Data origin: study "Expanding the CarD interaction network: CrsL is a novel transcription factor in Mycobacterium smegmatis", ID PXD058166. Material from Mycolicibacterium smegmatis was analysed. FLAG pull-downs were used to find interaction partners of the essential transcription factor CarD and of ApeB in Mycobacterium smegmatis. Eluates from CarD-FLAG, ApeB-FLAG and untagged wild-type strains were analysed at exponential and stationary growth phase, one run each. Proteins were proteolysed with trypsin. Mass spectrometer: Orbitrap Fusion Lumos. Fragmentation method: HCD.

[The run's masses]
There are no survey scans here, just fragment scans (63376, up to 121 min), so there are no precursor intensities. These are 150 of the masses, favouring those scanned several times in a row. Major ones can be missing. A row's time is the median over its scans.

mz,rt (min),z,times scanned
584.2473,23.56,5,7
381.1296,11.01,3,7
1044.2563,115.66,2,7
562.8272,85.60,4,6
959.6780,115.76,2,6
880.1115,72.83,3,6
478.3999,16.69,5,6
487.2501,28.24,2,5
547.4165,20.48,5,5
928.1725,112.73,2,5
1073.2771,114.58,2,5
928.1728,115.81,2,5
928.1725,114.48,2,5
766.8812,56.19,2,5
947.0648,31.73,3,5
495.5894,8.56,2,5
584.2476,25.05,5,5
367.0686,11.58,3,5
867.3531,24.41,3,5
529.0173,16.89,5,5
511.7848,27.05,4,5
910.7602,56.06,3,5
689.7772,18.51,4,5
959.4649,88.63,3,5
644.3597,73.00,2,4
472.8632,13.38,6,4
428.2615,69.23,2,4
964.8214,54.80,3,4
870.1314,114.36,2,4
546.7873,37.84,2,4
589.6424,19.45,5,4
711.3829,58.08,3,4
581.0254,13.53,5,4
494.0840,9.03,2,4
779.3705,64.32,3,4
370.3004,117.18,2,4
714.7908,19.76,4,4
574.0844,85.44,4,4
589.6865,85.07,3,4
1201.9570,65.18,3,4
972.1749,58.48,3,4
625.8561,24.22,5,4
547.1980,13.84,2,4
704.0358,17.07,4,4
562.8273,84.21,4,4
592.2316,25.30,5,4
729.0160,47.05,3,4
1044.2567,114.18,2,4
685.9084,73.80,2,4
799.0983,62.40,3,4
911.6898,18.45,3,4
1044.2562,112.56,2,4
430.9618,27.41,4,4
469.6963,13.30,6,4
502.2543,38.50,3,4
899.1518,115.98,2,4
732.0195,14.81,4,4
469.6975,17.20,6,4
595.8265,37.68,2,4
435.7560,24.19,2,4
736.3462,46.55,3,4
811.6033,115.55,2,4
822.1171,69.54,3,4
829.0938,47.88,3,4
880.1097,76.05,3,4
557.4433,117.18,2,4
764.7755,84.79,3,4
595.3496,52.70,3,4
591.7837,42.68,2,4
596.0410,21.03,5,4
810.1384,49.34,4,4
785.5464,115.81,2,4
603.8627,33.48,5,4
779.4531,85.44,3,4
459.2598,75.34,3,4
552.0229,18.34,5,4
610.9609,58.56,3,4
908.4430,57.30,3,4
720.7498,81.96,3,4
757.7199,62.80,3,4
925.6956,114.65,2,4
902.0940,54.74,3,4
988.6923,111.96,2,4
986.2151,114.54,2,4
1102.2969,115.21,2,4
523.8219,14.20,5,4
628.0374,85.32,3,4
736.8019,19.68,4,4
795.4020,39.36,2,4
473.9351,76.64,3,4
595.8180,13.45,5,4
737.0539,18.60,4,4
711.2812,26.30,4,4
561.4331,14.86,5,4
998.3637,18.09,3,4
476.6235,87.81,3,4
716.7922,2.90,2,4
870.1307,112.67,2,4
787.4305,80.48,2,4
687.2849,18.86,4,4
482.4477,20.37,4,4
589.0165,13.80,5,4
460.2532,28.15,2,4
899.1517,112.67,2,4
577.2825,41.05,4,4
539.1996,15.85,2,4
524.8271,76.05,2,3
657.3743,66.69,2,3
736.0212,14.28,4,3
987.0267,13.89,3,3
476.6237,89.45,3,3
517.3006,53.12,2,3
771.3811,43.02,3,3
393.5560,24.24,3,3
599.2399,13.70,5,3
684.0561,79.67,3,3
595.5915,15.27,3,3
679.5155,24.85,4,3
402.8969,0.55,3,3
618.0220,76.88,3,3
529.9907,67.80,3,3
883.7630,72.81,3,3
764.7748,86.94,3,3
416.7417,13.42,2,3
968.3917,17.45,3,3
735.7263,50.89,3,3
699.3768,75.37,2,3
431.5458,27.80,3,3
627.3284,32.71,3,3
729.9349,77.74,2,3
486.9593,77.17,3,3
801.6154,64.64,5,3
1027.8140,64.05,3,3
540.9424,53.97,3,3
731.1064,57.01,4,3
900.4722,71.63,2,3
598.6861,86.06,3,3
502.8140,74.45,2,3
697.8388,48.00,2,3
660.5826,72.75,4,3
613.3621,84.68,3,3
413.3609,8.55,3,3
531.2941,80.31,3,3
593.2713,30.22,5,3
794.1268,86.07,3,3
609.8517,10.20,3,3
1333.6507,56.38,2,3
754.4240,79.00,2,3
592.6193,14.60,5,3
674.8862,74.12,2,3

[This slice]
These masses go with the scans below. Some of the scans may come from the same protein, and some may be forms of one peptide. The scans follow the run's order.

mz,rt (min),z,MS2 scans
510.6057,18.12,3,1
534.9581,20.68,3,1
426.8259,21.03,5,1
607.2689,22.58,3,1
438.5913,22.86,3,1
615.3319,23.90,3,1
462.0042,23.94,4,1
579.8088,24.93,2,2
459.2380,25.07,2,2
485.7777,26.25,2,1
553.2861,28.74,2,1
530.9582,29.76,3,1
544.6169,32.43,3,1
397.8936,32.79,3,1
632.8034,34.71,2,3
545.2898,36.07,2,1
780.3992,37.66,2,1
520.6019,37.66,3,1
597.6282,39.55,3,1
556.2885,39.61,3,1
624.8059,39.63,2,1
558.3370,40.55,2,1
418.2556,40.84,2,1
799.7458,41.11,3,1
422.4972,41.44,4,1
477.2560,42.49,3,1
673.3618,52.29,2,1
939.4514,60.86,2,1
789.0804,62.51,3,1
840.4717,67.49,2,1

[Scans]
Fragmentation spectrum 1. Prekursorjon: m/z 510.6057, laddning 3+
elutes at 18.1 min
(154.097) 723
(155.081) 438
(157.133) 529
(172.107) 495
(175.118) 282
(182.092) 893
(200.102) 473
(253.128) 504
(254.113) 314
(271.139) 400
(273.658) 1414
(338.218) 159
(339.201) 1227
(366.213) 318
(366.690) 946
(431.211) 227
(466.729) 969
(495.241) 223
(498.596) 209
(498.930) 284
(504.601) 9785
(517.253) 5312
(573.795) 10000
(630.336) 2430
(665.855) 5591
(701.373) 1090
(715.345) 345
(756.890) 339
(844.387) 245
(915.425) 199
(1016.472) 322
Assigned peaks:
- y1+ +R, 175.118
- y4++ +RQS, 273.658
- y6++ +AD, 366.690
- y7++ +E, 431.211
- y8++ +A, 466.729
- y9++ +T, 517.253
- y10++ +L, 573.795
- y11++ +I, 630.336
- y12++ +A, 665.855
- y13++ +A, 701.373
- b2+ +QA, 200.102
- b3+ +A, 271.139
- y6-NH3+, 715.345
- y7-NH3+, 844.387
- y8-NH3+, 915.425
- y9-NH3+, 1016.472
- b2-H2O+, 182.092
- b3-H2O+, 253.128
- b3-NH3+, 254.113
- b4-H2O+, 366.213
- a2+, 172.107
- parent-H2O+++, 504.601
First choice: QAAILTAEADRQSR
Posterior probability: 0.99

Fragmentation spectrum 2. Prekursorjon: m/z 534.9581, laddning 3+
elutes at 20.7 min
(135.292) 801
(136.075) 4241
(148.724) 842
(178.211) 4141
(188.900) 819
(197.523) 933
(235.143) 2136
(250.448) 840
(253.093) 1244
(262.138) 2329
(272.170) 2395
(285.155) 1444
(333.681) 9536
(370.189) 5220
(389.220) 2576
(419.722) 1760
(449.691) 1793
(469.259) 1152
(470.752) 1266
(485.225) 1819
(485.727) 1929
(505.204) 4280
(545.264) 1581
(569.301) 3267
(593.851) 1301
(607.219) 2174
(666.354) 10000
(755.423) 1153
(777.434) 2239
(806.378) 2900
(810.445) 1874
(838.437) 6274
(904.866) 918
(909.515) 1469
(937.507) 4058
Assigned peaks:
- y2+ +PR, 272.170
- y5+ +PAE, 569.301
- y5++, 285.155
- y6+ +P, 666.354
- y6++, 333.681
- b5+, 545.264
- b7++ +PP, 370.189
- b8+ +V, 838.437
- b8++, 419.722
- b9+ +V, 937.507
- b9++, 469.259
- a8+, 810.445
- a9+, 909.515
First choice: SARTEPPVVPPAEPR
Posterior probability: 0.90

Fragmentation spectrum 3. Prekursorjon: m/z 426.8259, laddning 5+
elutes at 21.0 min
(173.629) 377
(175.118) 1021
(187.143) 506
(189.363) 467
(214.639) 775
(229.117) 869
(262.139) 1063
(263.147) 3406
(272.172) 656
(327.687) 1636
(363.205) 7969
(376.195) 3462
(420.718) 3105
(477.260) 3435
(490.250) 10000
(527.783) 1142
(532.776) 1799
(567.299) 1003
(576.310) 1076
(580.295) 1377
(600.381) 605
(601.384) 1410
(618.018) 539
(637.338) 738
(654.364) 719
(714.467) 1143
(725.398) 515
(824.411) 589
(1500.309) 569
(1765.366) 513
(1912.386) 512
Assigned peaks:
- y1+ +R, 175.118
- y2+ +P, 272.172
- y3++ +R, 214.639
- y5+ +PE, 654.364
- y5++, 327.687
- y6+ +A, 725.398
- y6++, 363.205
- y7++ +D, 420.718
- y8++ +L, 477.260
- y9++ +T, 527.783
- y10++ +P, 576.310
- b4++, 263.147
- b6++ +PE, 376.195
- b8++ +LD, 490.250
- y5-NH3+, 637.338
- y10-H2O++, 567.299
- b10-H2O++, 580.295
- int LD, 229.117
First choice: RPRDPELDPTLDAPERPR
Posterior probability: 0.99

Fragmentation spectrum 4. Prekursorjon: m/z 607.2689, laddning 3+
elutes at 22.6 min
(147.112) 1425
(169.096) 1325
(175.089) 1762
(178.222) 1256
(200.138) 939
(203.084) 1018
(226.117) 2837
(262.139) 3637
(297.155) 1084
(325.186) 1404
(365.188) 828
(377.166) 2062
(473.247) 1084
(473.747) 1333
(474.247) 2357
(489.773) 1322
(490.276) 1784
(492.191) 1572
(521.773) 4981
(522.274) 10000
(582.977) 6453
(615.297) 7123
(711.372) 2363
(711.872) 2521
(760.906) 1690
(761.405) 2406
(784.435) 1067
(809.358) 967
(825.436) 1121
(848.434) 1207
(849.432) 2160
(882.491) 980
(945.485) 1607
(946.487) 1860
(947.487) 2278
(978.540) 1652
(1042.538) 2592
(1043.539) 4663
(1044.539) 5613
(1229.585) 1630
Assigned peaks:
- y10+, 1229.585
- y10++, 615.297
- y14++, 809.358
- b2+ +AM, 203.084
- a2+, 175.089
First choice: AMSDGEPTEDQYHIAR
Posterior probability: 0.60

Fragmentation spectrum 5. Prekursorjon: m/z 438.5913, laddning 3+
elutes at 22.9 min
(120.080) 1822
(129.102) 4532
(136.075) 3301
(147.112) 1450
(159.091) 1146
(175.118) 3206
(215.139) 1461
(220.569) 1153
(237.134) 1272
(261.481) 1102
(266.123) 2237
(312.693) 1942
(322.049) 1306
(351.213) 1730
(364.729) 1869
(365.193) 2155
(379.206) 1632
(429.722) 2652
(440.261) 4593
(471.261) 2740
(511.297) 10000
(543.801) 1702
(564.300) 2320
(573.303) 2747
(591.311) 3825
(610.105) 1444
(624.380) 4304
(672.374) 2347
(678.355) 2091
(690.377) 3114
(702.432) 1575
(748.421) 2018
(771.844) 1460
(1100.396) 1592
Assigned peaks:
- y1+ +K, 147.112
- y4+ +GHV, 440.261
- y5+ +A, 511.297
- y6+ +L, 624.380
- y6++, 312.693
- y10++, 543.801
- b5+, 591.311
- b6+ +V, 690.377
- y1-H2O+, 129.102
- b5-H2O+, 573.303
- b6-H2O+, 672.374
- int HV, 237.134
- int AGH, 266.123
- int AGHV, 365.193
- int LAGH, 379.206
- Imm-F, 120.080
First choice: KVFESVLAGHVK
Posterior probability: 0.99

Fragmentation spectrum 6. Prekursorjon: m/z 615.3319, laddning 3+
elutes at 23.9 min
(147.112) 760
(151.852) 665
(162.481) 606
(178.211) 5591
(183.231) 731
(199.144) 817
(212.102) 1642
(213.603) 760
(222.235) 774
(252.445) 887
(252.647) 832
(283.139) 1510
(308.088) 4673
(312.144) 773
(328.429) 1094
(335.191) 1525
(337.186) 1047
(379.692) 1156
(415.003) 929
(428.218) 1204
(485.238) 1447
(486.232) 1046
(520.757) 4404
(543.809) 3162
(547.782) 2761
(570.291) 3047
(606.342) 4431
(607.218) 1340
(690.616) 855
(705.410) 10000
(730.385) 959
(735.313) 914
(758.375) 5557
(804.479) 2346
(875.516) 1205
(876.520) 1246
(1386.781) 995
Assigned peaks:
- y1+ +K, 147.112
- y3+ +TS, 335.191
- y6+ +ASI, 606.342
- y7+ +V, 705.410
- y8+ +V, 804.479
- y9+ +A, 875.516
- y11++ +PN, 543.809
- b7+, 758.375
- b7++, 379.692
- b8++ +P, 428.218
- b9++ +N, 485.238
- b10++ +A, 520.757
- b11++ +V, 570.291
- a7+, 730.385
- int VV, 199.144
- int PN, 212.102
- int APN, 283.139
- y9+ M+1, 876.520
First choice: KRASDEAPNAVVASITSK
Posterior probability: 0.90

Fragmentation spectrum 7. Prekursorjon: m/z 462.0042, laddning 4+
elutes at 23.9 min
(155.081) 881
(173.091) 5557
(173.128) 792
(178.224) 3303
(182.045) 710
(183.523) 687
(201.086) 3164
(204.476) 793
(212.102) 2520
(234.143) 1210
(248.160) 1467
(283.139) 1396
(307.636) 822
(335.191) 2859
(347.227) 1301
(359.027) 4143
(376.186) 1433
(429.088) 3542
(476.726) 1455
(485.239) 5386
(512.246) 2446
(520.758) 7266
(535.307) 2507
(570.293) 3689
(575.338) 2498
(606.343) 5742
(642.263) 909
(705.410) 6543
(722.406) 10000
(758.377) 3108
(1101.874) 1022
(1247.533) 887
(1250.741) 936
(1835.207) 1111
Assigned peaks:
- y2+ +SK, 234.143
- y3+ +T, 335.191
- y5+ +SI, 535.307
- y6+ +A, 606.343
- y7+ +V, 705.410
- b7+, 758.377
- b9++ +PN, 485.239
- b10++ +A, 520.758
- b11++ +V, 570.293
- b9-NH3++, 476.726
- b10-NH3++, 512.246
- int EA-CO, 173.091
- int EA, 201.086
- int PN, 212.102
- int APN, 283.139
First choice: KRASDEAPNAVVASITSK at M+1
Posterior probability: 0.90

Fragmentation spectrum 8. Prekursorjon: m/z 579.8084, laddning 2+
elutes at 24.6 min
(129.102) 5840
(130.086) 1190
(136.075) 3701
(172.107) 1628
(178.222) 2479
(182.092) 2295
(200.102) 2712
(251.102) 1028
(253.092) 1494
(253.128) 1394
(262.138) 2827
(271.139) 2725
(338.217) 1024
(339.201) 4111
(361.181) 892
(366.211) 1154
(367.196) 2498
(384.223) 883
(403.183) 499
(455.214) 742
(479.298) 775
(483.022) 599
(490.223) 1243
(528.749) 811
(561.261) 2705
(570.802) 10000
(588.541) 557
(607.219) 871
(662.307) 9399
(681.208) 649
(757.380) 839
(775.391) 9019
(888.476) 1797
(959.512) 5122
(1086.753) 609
Assigned peaks:
- y3+ +ADR, 361.181
- y4+ +E, 490.223
- y5+ +A, 561.261
- y6+ +T, 662.307
- y7+ +L, 775.391
- y8+ +I, 888.476
- y9+ +A, 959.512
- b2+ +QA, 200.102
- b3+ +A, 271.139
- b4+ +I, 384.223
- y7-H2O+, 757.380
- b2-H2O+, 182.092
- b3-H2O+, 253.128
- b4-H2O+, 366.211
- b4-NH3+, 367.196
- b5-H2O+, 479.298
- a2+, 172.107
- parent-H2O++, 570.802
First choice: QAAILTAEADR
Posterior probability: 0.99

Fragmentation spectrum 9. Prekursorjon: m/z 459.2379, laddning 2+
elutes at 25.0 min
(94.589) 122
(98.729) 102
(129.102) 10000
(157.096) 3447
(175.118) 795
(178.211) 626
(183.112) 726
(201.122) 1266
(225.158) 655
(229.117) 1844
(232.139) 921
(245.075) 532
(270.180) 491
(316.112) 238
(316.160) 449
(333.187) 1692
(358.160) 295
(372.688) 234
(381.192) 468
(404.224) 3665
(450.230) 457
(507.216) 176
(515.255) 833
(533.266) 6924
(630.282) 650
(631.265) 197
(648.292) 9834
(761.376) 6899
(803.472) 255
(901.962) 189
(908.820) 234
Assigned peaks:
- y1+ +R, 175.118
- y2+ +G, 232.139
- y3+ +T, 333.187
- y4+ +A, 404.224
- y5+ +E, 533.266
- y6+ +D, 648.292
- y7+ +L, 761.376
- y7++, 381.192
- b2+ +GV, 157.096
- b3+ +L, 270.180
- y3-NH3+, 316.160
- y5-H2O+, 515.255
- y6-H2O+, 630.282
- y6-NH3+, 631.265
- a2+, 129.102
- parent-H2O++, 450.230
- int LD-CO, 201.122
- int LD, 229.117
- int DE, 245.075
- int DEA, 316.112
- int LDE, 358.160
First choice: GVLDEATGR
Posterior probability: 0.99

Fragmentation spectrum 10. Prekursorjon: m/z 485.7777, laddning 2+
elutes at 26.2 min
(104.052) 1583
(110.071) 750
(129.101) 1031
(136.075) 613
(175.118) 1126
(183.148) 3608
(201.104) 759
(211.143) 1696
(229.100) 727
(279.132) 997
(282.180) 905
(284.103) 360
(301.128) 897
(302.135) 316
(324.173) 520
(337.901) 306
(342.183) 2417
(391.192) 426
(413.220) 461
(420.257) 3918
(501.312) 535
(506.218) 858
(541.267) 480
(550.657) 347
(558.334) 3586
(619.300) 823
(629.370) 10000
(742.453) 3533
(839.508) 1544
Assigned peaks:
- y1+ +R, 175.118
- y5+, 501.312
- y6+ +G, 558.334
- y7+ +A, 629.370
- y8+ +I, 742.453
- y9+ +P, 839.508
- y9++, 420.257
- b2+ +MP, 229.100
- b3+ +I, 342.183
- b4+ +A, 413.220
- b3-H2O+, 324.173
- a2+, 201.104
- int PI-CO, 183.148
- int PI, 211.143
- int PIA, 282.180
- Imm-M, 104.052
First choice: MPIAGGAVVR
Posterior probability: 0.99

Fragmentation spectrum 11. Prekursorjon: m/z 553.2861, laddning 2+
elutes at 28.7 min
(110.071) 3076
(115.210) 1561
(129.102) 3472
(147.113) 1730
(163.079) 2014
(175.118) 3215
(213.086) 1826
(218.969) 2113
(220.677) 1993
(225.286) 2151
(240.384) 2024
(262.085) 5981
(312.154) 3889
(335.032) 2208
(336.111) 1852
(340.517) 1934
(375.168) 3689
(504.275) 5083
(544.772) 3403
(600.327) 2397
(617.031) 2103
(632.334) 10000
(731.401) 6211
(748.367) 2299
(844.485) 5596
Assigned peaks:
- y1+ +R, 175.118
- y4+ +SIE, 504.275
- y5+ +Q, 632.334
- y6+ +V, 731.401
- y7+ +L, 844.485
- b2+ +M(ox)N, 262.085
- b3+ +L, 375.168
- parent-NH3++, 544.772
First choice: M(ox)NLVQSIER
Posterior probability: 0.99

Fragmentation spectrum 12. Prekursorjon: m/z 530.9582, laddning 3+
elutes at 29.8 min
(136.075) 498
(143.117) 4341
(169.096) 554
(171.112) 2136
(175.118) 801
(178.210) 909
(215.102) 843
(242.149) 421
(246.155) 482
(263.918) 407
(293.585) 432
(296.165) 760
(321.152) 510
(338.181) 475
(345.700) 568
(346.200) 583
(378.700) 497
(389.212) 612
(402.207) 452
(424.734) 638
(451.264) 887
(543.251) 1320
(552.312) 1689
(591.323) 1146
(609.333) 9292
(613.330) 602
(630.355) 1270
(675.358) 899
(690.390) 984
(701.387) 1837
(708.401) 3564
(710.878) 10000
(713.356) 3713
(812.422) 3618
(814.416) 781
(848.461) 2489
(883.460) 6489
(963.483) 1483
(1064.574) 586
Assigned peaks:
- y1+ +R, 175.118
- y2+ +Y, 338.181
- y3+ +L, 451.264
- y4+ +T, 552.312
- y5+ +G, 609.333
- y6+ +V, 708.401
- y10+, 1064.574
- y12++ +ER, 675.358
- y13++ +A, 710.878
- b2+ +AV, 171.112
- b3+ +A, 242.149
- b7+, 713.356
- b8+ +V, 812.422
- b9+ +A, 883.460
- y2-NH3+, 321.152
- y5-H2O+, 591.323
- y5-H2O++, 296.165
- y6-H2O+, 690.390
- y6-H2O++, 345.700
- a2+, 143.117
- int DV, 215.102
- Imm-Y, 136.075
First choice: AVAERADVAVGTLYR
Posterior probability: 0.99

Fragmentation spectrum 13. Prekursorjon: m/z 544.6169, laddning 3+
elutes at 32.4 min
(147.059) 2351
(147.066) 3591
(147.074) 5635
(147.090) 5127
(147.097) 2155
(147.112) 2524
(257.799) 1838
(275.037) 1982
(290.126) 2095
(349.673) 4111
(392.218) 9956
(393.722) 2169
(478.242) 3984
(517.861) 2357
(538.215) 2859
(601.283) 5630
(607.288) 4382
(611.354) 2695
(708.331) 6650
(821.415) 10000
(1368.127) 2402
Assigned peaks:
- y4+, 478.242
- y5+ +E, 607.288
- y6+ +T, 708.331
- y7+ +L, 821.415
- b5+, 601.283
- b6++ +P, 349.673
First choice: AMQRNPLLTEAMTR
Posterior probability: 0.90

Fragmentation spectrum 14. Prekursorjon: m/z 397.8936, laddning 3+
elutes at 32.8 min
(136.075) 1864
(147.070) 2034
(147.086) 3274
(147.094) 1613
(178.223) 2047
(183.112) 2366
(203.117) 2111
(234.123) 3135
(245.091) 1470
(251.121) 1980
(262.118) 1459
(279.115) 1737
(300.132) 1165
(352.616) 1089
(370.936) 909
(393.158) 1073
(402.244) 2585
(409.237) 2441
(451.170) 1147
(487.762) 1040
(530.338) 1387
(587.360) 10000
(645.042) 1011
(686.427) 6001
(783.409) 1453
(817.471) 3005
Assigned peaks:
- y3+ +LNR, 402.244
- y4+ +K, 530.338
- y5+ +G, 587.360
- y6+ +V, 686.427
- y7+ +M, 817.471
- y7++, 409.237
- int NF-CO, 234.123
- int FM-CO, 251.121
- int NF, 262.118
- int FM, 279.115
- int NFM, 393.158
First choice: LNFMVGKLNR
Posterior probability: 0.99

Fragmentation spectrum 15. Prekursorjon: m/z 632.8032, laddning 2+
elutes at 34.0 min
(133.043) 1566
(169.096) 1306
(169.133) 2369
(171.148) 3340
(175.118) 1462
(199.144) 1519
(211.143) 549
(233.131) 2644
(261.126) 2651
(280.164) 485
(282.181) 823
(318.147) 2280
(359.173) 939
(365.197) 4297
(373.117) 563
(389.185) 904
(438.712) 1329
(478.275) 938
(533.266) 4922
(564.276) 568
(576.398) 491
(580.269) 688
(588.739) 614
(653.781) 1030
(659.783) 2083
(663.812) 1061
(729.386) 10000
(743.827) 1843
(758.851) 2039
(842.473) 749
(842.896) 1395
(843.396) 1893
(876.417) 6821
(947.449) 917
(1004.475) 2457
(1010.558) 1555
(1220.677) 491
Assigned peaks:
- y1+ +R, 175.118
- y4+ +GVF, 478.275
- y8+, 876.417
- y8++, 438.712
- y9+ +A, 947.449
- y10+ +G, 1004.475
- b2+ +M(ox)L, 261.126
- b3+ +G, 318.147
- b4+ +A, 389.185
- a2+, 233.131
First choice: M(ox)LGAPGEDGVFR
Posterior probability: 0.90
Likely interfering peptide: VVC(cam)PDHPGYGHSPLPALPVTQER/4 at m/z 632.32, with b2+ 199.144, b3+ 359.173, y4+ 533.266, y6+ 729.386, y7+ 842.473, y9+ 1010.558

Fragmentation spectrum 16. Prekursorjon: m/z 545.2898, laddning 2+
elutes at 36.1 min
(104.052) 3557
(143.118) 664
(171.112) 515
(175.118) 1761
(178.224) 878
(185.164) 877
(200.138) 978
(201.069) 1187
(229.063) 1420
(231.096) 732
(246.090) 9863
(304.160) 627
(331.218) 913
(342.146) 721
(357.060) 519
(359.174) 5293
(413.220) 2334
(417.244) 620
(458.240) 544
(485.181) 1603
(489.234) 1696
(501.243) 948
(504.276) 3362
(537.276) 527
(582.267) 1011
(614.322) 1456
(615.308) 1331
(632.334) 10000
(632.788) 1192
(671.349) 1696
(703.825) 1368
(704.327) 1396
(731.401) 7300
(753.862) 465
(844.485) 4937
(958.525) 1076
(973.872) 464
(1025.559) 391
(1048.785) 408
Relative to scan 11, this peptide measures about 15.99 Da lighter. The peaks in common include scan 11's y1+, y4+, y5+, y6+ and y7+. Shifted by that mass: scan 11's b2+ to 246.090, b3+ to 359.174.
Assigned peaks:
- y1+ +R, 175.118
- y2+ +E, 304.160
- y3+ +I, 417.244
- y4+ +S, 504.276
- y5+ +Q, 632.334
- y6+ +V, 731.401
- y7+ +L, 844.485
- y8+ +N, 958.525
- b2+ +MN, 246.090
- b3+ +L, 359.174
- b4+ +V, 458.240
- y5-H2O+, 614.322
- y5-NH3+, 615.308
- b2-NH3+, 229.063
- b3-NH3+, 342.146
- Imm-M, 104.052
First choice: MNLVQSIER
Posterior probability: 0.99

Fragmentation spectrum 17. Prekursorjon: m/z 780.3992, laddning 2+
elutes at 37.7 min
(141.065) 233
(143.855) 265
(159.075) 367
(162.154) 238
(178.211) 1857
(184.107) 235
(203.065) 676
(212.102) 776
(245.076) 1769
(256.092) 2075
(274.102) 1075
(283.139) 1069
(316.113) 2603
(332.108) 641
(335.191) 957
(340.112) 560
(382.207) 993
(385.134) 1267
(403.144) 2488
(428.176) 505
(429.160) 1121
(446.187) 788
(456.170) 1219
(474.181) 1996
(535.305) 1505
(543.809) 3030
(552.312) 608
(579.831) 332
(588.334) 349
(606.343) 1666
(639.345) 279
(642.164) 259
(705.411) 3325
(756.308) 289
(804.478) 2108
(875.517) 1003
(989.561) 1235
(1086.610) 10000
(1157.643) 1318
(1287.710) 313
Relative to scan 6, this peptide measures about 284.19 Da lighter. The peaks in common include that scan's y3+, y6+, y7+, y8+, y9+ and y11++. Moved by the same mass: scan 6's b7+ to 474.181 (b5+ here).
Assigned peaks:
- y3+ +TSK, 335.191
- y5+ +SI, 535.305
- y6+ +A, 606.343
- y7+ +V, 705.411
- y8+ +V, 804.478
- y9+ +A, 875.517
- y10+ +N, 989.561
- y11+ +P, 1086.610
- y11++, 543.809
- y12+ +A, 1157.643
- b2+ +AS, 159.075
- b3+ +D, 274.102
- b4+ +E, 403.144
- b5+ +A, 474.181
- b8+ +PNA, 756.308
- y6-H2O+, 588.334
- b2-H2O+, 141.065
- b3-H2O+, 256.092
- b4-H2O+, 385.134
- b5-H2O+, 456.170
- a5+, 446.187
- int PN-CO, 184.107
- int SD, 203.065
- int PN, 212.102
- int DE, 245.076
- int APN, 283.139
- int DEA, 316.113
- int SDE, 332.108
- int PNAV, 382.207
- int PNAVVA, 552.312
First choice: ASDEAPNAVVASITSK
Posterior probability: 0.99

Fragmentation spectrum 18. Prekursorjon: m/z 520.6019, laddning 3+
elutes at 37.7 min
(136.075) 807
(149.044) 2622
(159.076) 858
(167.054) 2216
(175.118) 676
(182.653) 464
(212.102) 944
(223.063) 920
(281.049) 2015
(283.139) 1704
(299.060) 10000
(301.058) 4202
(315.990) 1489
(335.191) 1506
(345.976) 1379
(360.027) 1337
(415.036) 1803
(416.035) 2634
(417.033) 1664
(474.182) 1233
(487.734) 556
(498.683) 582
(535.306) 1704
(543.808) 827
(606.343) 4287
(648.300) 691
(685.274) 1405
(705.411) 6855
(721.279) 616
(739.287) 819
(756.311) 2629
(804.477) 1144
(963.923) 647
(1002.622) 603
The same neutral mass as scan 17, in a different charge state and at about the same time. Recurring here: that scan's b5+, b8+, y3+, y5+, y6+, y7+, y8+ and y11++.
Assigned peaks:
- y3+ +TSK, 335.191
- y5+ +SI, 535.306
- y6+ +A, 606.343
- y7+ +V, 705.411
- y8+ +V, 804.477
- y11++ +PNA, 543.808
- b2+ +AS, 159.076
- b5+ +DEA, 474.182
- b7+ +PN, 685.274
- b8+ +A, 756.311
- b8-NH3+, 739.287
- int APN, 283.139
First choice: ASDEAPNAVVASITSK
Posterior probability: 0.99

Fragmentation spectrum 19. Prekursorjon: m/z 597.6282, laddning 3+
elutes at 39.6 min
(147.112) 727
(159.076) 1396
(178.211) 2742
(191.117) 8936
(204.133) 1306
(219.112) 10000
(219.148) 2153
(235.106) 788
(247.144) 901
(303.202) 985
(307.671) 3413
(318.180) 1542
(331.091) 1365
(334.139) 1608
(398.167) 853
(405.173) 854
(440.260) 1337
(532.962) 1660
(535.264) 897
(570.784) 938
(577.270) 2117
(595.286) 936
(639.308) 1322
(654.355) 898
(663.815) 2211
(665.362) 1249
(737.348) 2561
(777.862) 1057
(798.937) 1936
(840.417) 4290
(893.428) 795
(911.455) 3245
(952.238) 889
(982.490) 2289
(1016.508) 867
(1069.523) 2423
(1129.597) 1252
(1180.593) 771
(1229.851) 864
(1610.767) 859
Assigned peaks:
- y1+ +K, 147.112
- y2+ +G, 204.133
- y3+ +V, 303.202
- y4+ +H, 440.260
- y6+ +VD, 654.355
- y8+ +GE, 840.417
- y9+ +A, 911.455
- y10+ +A, 982.490
- y11+ +S, 1069.523
- y11++, 535.264
- y12++ +A, 570.784
- y14++ +AD, 663.815
- y15++ +F, 737.348
- b2+ +AF, 219.112
- b3+ +V, 318.180
- a2+, 191.117
- int AS, 159.076
- int FV-CO, 219.148
- int FV, 247.144
- int FAD, 334.139
- int FADA, 405.173
First choice: AFVFADASAAGEVDHVGK
Posterior probability: 0.99

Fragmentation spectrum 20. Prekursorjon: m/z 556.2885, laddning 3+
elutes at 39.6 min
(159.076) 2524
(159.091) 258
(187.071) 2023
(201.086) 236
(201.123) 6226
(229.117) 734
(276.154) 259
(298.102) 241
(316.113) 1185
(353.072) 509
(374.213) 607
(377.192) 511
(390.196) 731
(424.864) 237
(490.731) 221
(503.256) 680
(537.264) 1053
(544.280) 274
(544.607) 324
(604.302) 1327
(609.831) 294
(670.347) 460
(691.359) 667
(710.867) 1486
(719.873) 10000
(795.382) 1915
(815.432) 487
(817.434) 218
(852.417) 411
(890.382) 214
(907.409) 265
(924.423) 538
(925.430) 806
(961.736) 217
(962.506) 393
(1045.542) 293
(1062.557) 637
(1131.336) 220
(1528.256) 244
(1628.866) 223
Assigned peaks:
- y3+ +QAR, 374.213
- y4+ +E, 503.256
- y5+ +T, 604.302
- y7+ +FT, 852.417
- y9+ +PL, 1062.557
- y10++ +R, 609.831
- y11++ +Y, 691.359
- y12++ +G, 719.873
- b2+ +DL, 229.117
- b7+, 815.432
- b8+ +F, 962.506
- y12-H2O++, 710.867
- b9-H2O+, 1045.542
- a2+, 201.123
- int GYR, 377.192
First choice: DLGYRPLFTTEQAR
Posterior probability: 0.99

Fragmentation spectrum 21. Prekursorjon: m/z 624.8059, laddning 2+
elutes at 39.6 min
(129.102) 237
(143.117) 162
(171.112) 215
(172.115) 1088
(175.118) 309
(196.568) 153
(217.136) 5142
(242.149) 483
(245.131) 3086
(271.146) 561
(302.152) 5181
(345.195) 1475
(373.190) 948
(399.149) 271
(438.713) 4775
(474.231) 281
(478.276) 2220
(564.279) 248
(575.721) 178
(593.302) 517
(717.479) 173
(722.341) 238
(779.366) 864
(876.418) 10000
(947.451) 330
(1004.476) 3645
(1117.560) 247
Relative to scan 15, the neutral mass is about 15.99 Da lighter. Recurring here: scan 15's y1+, y4+, y8+, y8++, y9+ and y10+. Shifted by that mass: scan 15's b2+ to 245.131, b3+ to 302.152, b4+ to 373.190.
Assigned peaks:
- y1+ +R, 175.118
- y4+ +GVF, 478.276
- y5+ +D, 593.302
- y6+ +E, 722.341
- y7+ +G, 779.366
- y8+ +P, 876.418
- y8++, 438.713
- y9+ +A, 947.451
- y9++, 474.231
- y10+ +G, 1004.476
- y11+ +L, 1117.560
- b2+ +ML, 245.131
- b3+ +G, 302.152
- b4+ +A, 373.190
- a2+, 217.136
- a4+, 345.195
- int LG-CO, 143.117
- int LG, 171.112
- int LGA, 242.149
- int PGED, 399.149
First choice: MLGAPGEDGVFR
Posterior probability: 0.99

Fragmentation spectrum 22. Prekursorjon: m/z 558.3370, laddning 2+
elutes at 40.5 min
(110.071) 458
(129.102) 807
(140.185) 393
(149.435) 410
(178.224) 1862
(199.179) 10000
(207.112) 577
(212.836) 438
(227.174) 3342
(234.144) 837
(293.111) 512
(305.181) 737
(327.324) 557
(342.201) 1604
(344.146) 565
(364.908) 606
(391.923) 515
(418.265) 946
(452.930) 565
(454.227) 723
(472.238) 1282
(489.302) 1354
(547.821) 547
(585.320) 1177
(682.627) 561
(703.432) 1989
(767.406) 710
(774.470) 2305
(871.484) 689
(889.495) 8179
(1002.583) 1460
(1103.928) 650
Assigned peaks:
- y2+ +SK, 234.144
- y3+ +A, 305.181
- y4+ +I, 418.265
- y5+ +A, 489.302
- y7+ +TL, 703.432
- y8+ +A, 774.470
- y9+ +D, 889.495
- y10+ +L, 1002.583
- b2+ +IL, 227.174
- b3+ +D, 342.201
- y1-H2O+, 129.102
- y9-H2O+, 871.484
- a2+, 199.179
First choice: ILDATLAIASK
Posterior probability: 0.99

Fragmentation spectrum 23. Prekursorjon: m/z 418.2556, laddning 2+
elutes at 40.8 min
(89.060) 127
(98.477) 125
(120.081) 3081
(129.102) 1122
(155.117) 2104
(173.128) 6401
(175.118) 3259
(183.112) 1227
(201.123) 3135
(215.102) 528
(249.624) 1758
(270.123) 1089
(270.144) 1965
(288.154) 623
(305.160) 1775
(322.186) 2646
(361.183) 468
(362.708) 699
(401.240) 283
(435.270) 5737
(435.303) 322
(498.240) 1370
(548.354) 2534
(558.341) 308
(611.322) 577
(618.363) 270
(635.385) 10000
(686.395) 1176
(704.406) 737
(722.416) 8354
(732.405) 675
Assigned peaks:
- y1+ +R, 175.118
- y2+ +F, 322.186
- y3+ +L, 435.270
- y4+ +L, 548.354
- y5+ +S, 635.385
- y6+ +S, 722.416
- b2+ +LS, 201.123
- b3+ +S, 288.154
- b4+ +L, 401.240
- y2-NH3+, 305.160
- y5-NH3+, 618.363
- y6-H2O+, 704.406
- b2-H2O+, 183.112
- b3-H2O+, 270.144
- a2+, 173.128
- Imm-F, 120.081
First choice: LSSLLFR
Posterior probability: 0.99

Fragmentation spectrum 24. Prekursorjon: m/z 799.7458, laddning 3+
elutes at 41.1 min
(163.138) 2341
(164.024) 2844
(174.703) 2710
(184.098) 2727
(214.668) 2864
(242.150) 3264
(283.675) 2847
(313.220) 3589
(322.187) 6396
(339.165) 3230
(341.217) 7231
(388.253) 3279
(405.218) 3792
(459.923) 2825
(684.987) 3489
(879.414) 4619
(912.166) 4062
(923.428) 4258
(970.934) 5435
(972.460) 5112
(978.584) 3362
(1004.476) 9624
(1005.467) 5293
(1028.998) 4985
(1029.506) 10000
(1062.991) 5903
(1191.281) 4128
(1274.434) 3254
Assigned peaks:
- y2+ +FR, 322.187
- y10+, 1004.476
- y16++, 879.414
- y18++ +VS, 972.460
- y19++ +I, 1028.998
- b3+ +AGL, 242.150
- b4+ +V, 341.217
- b21-H2O++, 1029.506
- a4+, 313.220
First choice: AGLVIVSNYQYGKPGGTAPSDFR
Posterior probability: 0.90

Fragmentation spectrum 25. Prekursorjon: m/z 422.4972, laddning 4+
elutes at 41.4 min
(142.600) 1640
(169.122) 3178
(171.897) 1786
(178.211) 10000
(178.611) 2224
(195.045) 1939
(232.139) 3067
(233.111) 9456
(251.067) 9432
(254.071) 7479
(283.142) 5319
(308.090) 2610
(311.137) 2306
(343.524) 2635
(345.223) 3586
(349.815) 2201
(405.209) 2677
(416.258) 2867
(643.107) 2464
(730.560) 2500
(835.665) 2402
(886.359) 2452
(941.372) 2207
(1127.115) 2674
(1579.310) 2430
Assigned peaks:
- y2+ +GR, 232.139
- y3+ +L, 345.223
- y4+ +A, 416.258
- b2+ +YF, 311.137
- a2+, 283.142
First choice: YFPSKVHLLVSALGR
Posterior probability: 0.80

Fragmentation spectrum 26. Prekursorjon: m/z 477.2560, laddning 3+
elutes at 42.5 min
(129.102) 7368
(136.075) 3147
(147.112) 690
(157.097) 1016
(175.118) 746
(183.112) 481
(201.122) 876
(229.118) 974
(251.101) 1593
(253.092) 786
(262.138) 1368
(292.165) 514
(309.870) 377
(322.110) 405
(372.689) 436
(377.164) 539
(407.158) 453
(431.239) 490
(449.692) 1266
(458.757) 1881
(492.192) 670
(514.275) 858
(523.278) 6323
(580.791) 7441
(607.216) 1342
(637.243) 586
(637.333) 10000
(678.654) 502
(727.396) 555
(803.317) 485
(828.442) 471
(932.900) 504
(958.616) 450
Against scan 9, the neutral mass is about 512.28 Da heavier. The peaks in common include that scan's b2+ and y1+. Shifted by that mass, divided by the ion's charge: that scan's y7++ to 637.333 (y11++ here).
Assigned peaks:
- y1+ +R, 175.118
- y8++, 458.757
- y9++ +E, 523.278
- y10++ +D, 580.791
- y11++ +L, 637.333
- b2+ +GV, 157.097
- y4-NH3+, 514.275
- y6-NH3+, 727.396
- y7-NH3+, 828.442
- a2+, 129.102
- int LD-CO, 201.122
- int LD, 229.118
First choice: GVLDEATGRWGLR
Posterior probability: 0.90

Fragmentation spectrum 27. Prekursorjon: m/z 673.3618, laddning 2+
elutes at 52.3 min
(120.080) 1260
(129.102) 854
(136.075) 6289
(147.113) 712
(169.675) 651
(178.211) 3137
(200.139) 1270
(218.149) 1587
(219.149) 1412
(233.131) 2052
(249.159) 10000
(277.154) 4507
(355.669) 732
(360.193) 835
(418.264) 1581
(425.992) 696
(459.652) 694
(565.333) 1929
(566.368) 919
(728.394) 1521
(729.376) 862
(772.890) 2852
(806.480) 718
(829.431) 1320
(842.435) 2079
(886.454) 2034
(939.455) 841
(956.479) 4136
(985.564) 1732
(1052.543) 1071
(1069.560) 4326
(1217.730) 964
Assigned peaks:
- y1+ +K, 147.113
- y2+ +A, 218.149
- y4+ +SI, 418.264
- y5+ +F, 565.333
- y6+ +Y, 728.394
- y7+ +N, 842.435
- y8+ +N, 956.479
- y9+ +L, 1069.560
- b2+ +LY, 277.154
- y1-H2O+, 129.102
- y2-H2O+, 200.139
- y8-NH3+, 939.455
- y9-NH3+, 1052.543
- a2+, 249.159
- Imm-F, 120.080
- Imm-Y, 136.075
First choice: LYLNNYFSIAK
Posterior probability: 0.99

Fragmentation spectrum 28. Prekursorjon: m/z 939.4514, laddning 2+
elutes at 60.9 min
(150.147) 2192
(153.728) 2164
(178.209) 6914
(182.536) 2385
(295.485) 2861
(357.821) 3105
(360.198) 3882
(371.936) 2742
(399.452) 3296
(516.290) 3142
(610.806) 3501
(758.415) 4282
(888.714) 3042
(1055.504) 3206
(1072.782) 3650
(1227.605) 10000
Assigned peaks:
- y3+ +ANR, 360.198
- y5+ +GV, 516.290
- y7+ +LE, 758.415
- y11+, 1227.605
First choice: FGFQGNPWGELEGVANR
Posterior probability: 0.90

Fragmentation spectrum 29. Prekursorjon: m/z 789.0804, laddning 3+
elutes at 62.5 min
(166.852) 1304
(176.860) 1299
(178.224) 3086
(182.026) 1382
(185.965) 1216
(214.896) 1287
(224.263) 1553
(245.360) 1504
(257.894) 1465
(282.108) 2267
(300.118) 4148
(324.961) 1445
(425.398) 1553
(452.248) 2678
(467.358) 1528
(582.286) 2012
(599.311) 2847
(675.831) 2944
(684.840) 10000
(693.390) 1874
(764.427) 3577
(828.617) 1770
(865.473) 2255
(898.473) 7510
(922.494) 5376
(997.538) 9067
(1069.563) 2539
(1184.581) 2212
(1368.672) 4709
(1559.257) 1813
Assigned peaks:
- y4+, 452.248
- y6+ +LQ, 693.390
- y7+ +A, 764.427
- y8+ +T, 865.473
- y9+ +G, 922.494
- y10+ +F, 1069.563
- y11+ +D, 1184.581
- y13+ +PS, 1368.672
- y13++, 684.840
- b6+, 599.311
- b8+ +WL, 898.473
- b9+ +V, 997.538
- y13-H2O++, 675.831
- b6-NH3+, 582.286
- int PSD-H2O, 282.108
- int PSD, 300.118
First choice: GEANKVWLVPSDFGTALQGFTK
Posterior probability: 0.90

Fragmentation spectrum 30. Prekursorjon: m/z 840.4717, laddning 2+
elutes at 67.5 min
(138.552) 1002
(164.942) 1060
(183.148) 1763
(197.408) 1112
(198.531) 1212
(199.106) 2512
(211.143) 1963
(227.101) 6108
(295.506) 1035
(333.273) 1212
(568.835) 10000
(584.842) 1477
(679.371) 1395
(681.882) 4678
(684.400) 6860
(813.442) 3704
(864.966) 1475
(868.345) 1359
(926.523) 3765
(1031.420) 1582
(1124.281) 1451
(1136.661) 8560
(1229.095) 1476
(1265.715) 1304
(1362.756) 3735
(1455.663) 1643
Assigned peaks:
- y6+, 684.400
- y7+ +E, 813.442
- y8+ +L, 926.523
- y10+ +PL, 1136.661
- y10++, 568.835
- y11+ +E, 1265.715
- y12+ +P, 1362.756
- y12++, 681.882
- int IP-CO, 183.148
- int PE-CO, 199.106
- int IP, 211.143
- int PE, 227.101
First choice: FGIPEPLLEPLAVER
Posterior probability: 0.90

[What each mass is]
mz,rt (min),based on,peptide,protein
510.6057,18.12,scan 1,QAAILTAEADRQSR,SPFH domain/band 7 family protein (I7FLD9)
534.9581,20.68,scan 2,SARTEPPVVPPAEPR,DUF6542 domain-containing protein (I7FJM2)
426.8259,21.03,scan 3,RPRDPELDPTLDAPERPR,DUF6542 domain-containing protein (I7FJM2)
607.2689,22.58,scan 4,AMSDGEPTEDQYHIAR (uncertain),"kstR, if the peptide is right"
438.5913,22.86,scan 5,KVFESVLAGHVK,3-beta hydroxysteroid dehydrogenase/isomerase family protein (A0R2T6)
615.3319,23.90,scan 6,KRASDEAPNAVVASITSK,DUF6542 domain-containing protein (I7FJM2)
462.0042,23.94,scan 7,KRASDEAPNAVVASITSK at M+1,DUF6542 domain-containing protein (I7FJM2)
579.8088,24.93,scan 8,QAAILTAEADR,SPFH domain/band 7 family protein (I7FLD9)
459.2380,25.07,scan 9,GVLDEATGR,SPFH domain/band 7 family protein (I7FLD9)
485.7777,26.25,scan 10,MPIAGGAVVR,Uncharacterized protein (I7FD99)
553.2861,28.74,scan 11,M(ox)NLVQSIER,Uncharacterized protein (I7FD99)
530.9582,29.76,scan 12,AVAERADVAVGTLYR,kstR
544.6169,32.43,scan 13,AMQRNPLLTEAMTR,kstR
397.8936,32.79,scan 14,LNFMVGKLNR,kstR
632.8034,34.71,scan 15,M(ox)LGAPGEDGVFR,SPFH domain/band 7 family protein (I7FLD9)
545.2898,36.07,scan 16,MNLVQSIER,Uncharacterized protein (I7FD99)
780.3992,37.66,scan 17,ASDEAPNAVVASITSK,DUF6542 domain-containing protein (I7FJM2)
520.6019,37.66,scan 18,ASDEAPNAVVASITSK,DUF6542 domain-containing protein (I7FJM2)
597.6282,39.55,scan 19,AFVFADASAAGEVDHVGK,kstR
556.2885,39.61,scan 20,DLGYRPLFTTEQAR,3-beta hydroxysteroid dehydrogenase/isomerase family protein (A0R2T6)
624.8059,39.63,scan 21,MLGAPGEDGVFR,SPFH domain/band 7 family protein (I7FLD9)
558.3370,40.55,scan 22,ILDATLAIASK,kstR
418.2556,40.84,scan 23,LSSLLFR,DUF6542 domain-containing protein (I7FJM2)
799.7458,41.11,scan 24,AGLVIVSNYQYGKPGGTAPSDFR,Twin-arginine translocation pathway signal (I7FP48)
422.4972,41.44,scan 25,YFPSKVHLLVSALGR (uncertain),"kstR, if the peptide is right"
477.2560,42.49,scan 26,GVLDEATGRWGLR,SPFH domain/band 7 family protein (I7FLD9)
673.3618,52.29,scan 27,LYLNNYFSIAK,3-beta hydroxysteroid dehydrogenase/isomerase family protein (A0R2T6)
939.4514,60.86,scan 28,FGFQGNPWGELEGVANR,glyS
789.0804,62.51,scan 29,GEANKVWLVPSDFGTALQGFTK,SPFH domain/band 7 family protein (I7FLD9)
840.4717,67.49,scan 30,FGIPEPLLEPLAVER,3-beta hydroxysteroid dehydrogenase/isomerase family protein (A0R2T6)

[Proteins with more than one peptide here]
- Scans 1, 8, 9, 15, 21, 26 and 29: 6 peptides of SPFH domain/band 7 family protein (MSMEI_3074, I7FLD9). These scans cover residues 147-159, 222-235 and 288-321 of its 408 residues.
- Scans 2, 3, 6, 7, 17, 18 and 23: 5 peptides of DUF6542 domain-containing protein (MSMEI_5086, I7FJM2). These scans cover residues 160-184, 256-273 and 277-291 of its 391 residues.
- Scans 5, 20, 27 and 30: 4 peptides of 3-beta hydroxysteroid dehydrogenase/isomerase family protein (MSMEG_5228, A0R2T6). These scans cover residues 193-204, 293-318 and 322-335 of its 356 residues.
- Scans 10, 11 and 16: 2 peptides of Uncharacterized protein (MSMEI_0387, I7FD99). These scans cover residues 1-9 and 45-54 of its 84 residues.
- Scans 12, 13, 14, 19 and 22: 5 peptides of HTH-type transcriptional repressor KstR (kstR, A0R528). These scans cover residues 24-34, 44-58 and 96-137 of its 204 residues. Scans 4 and 25 may belong here too.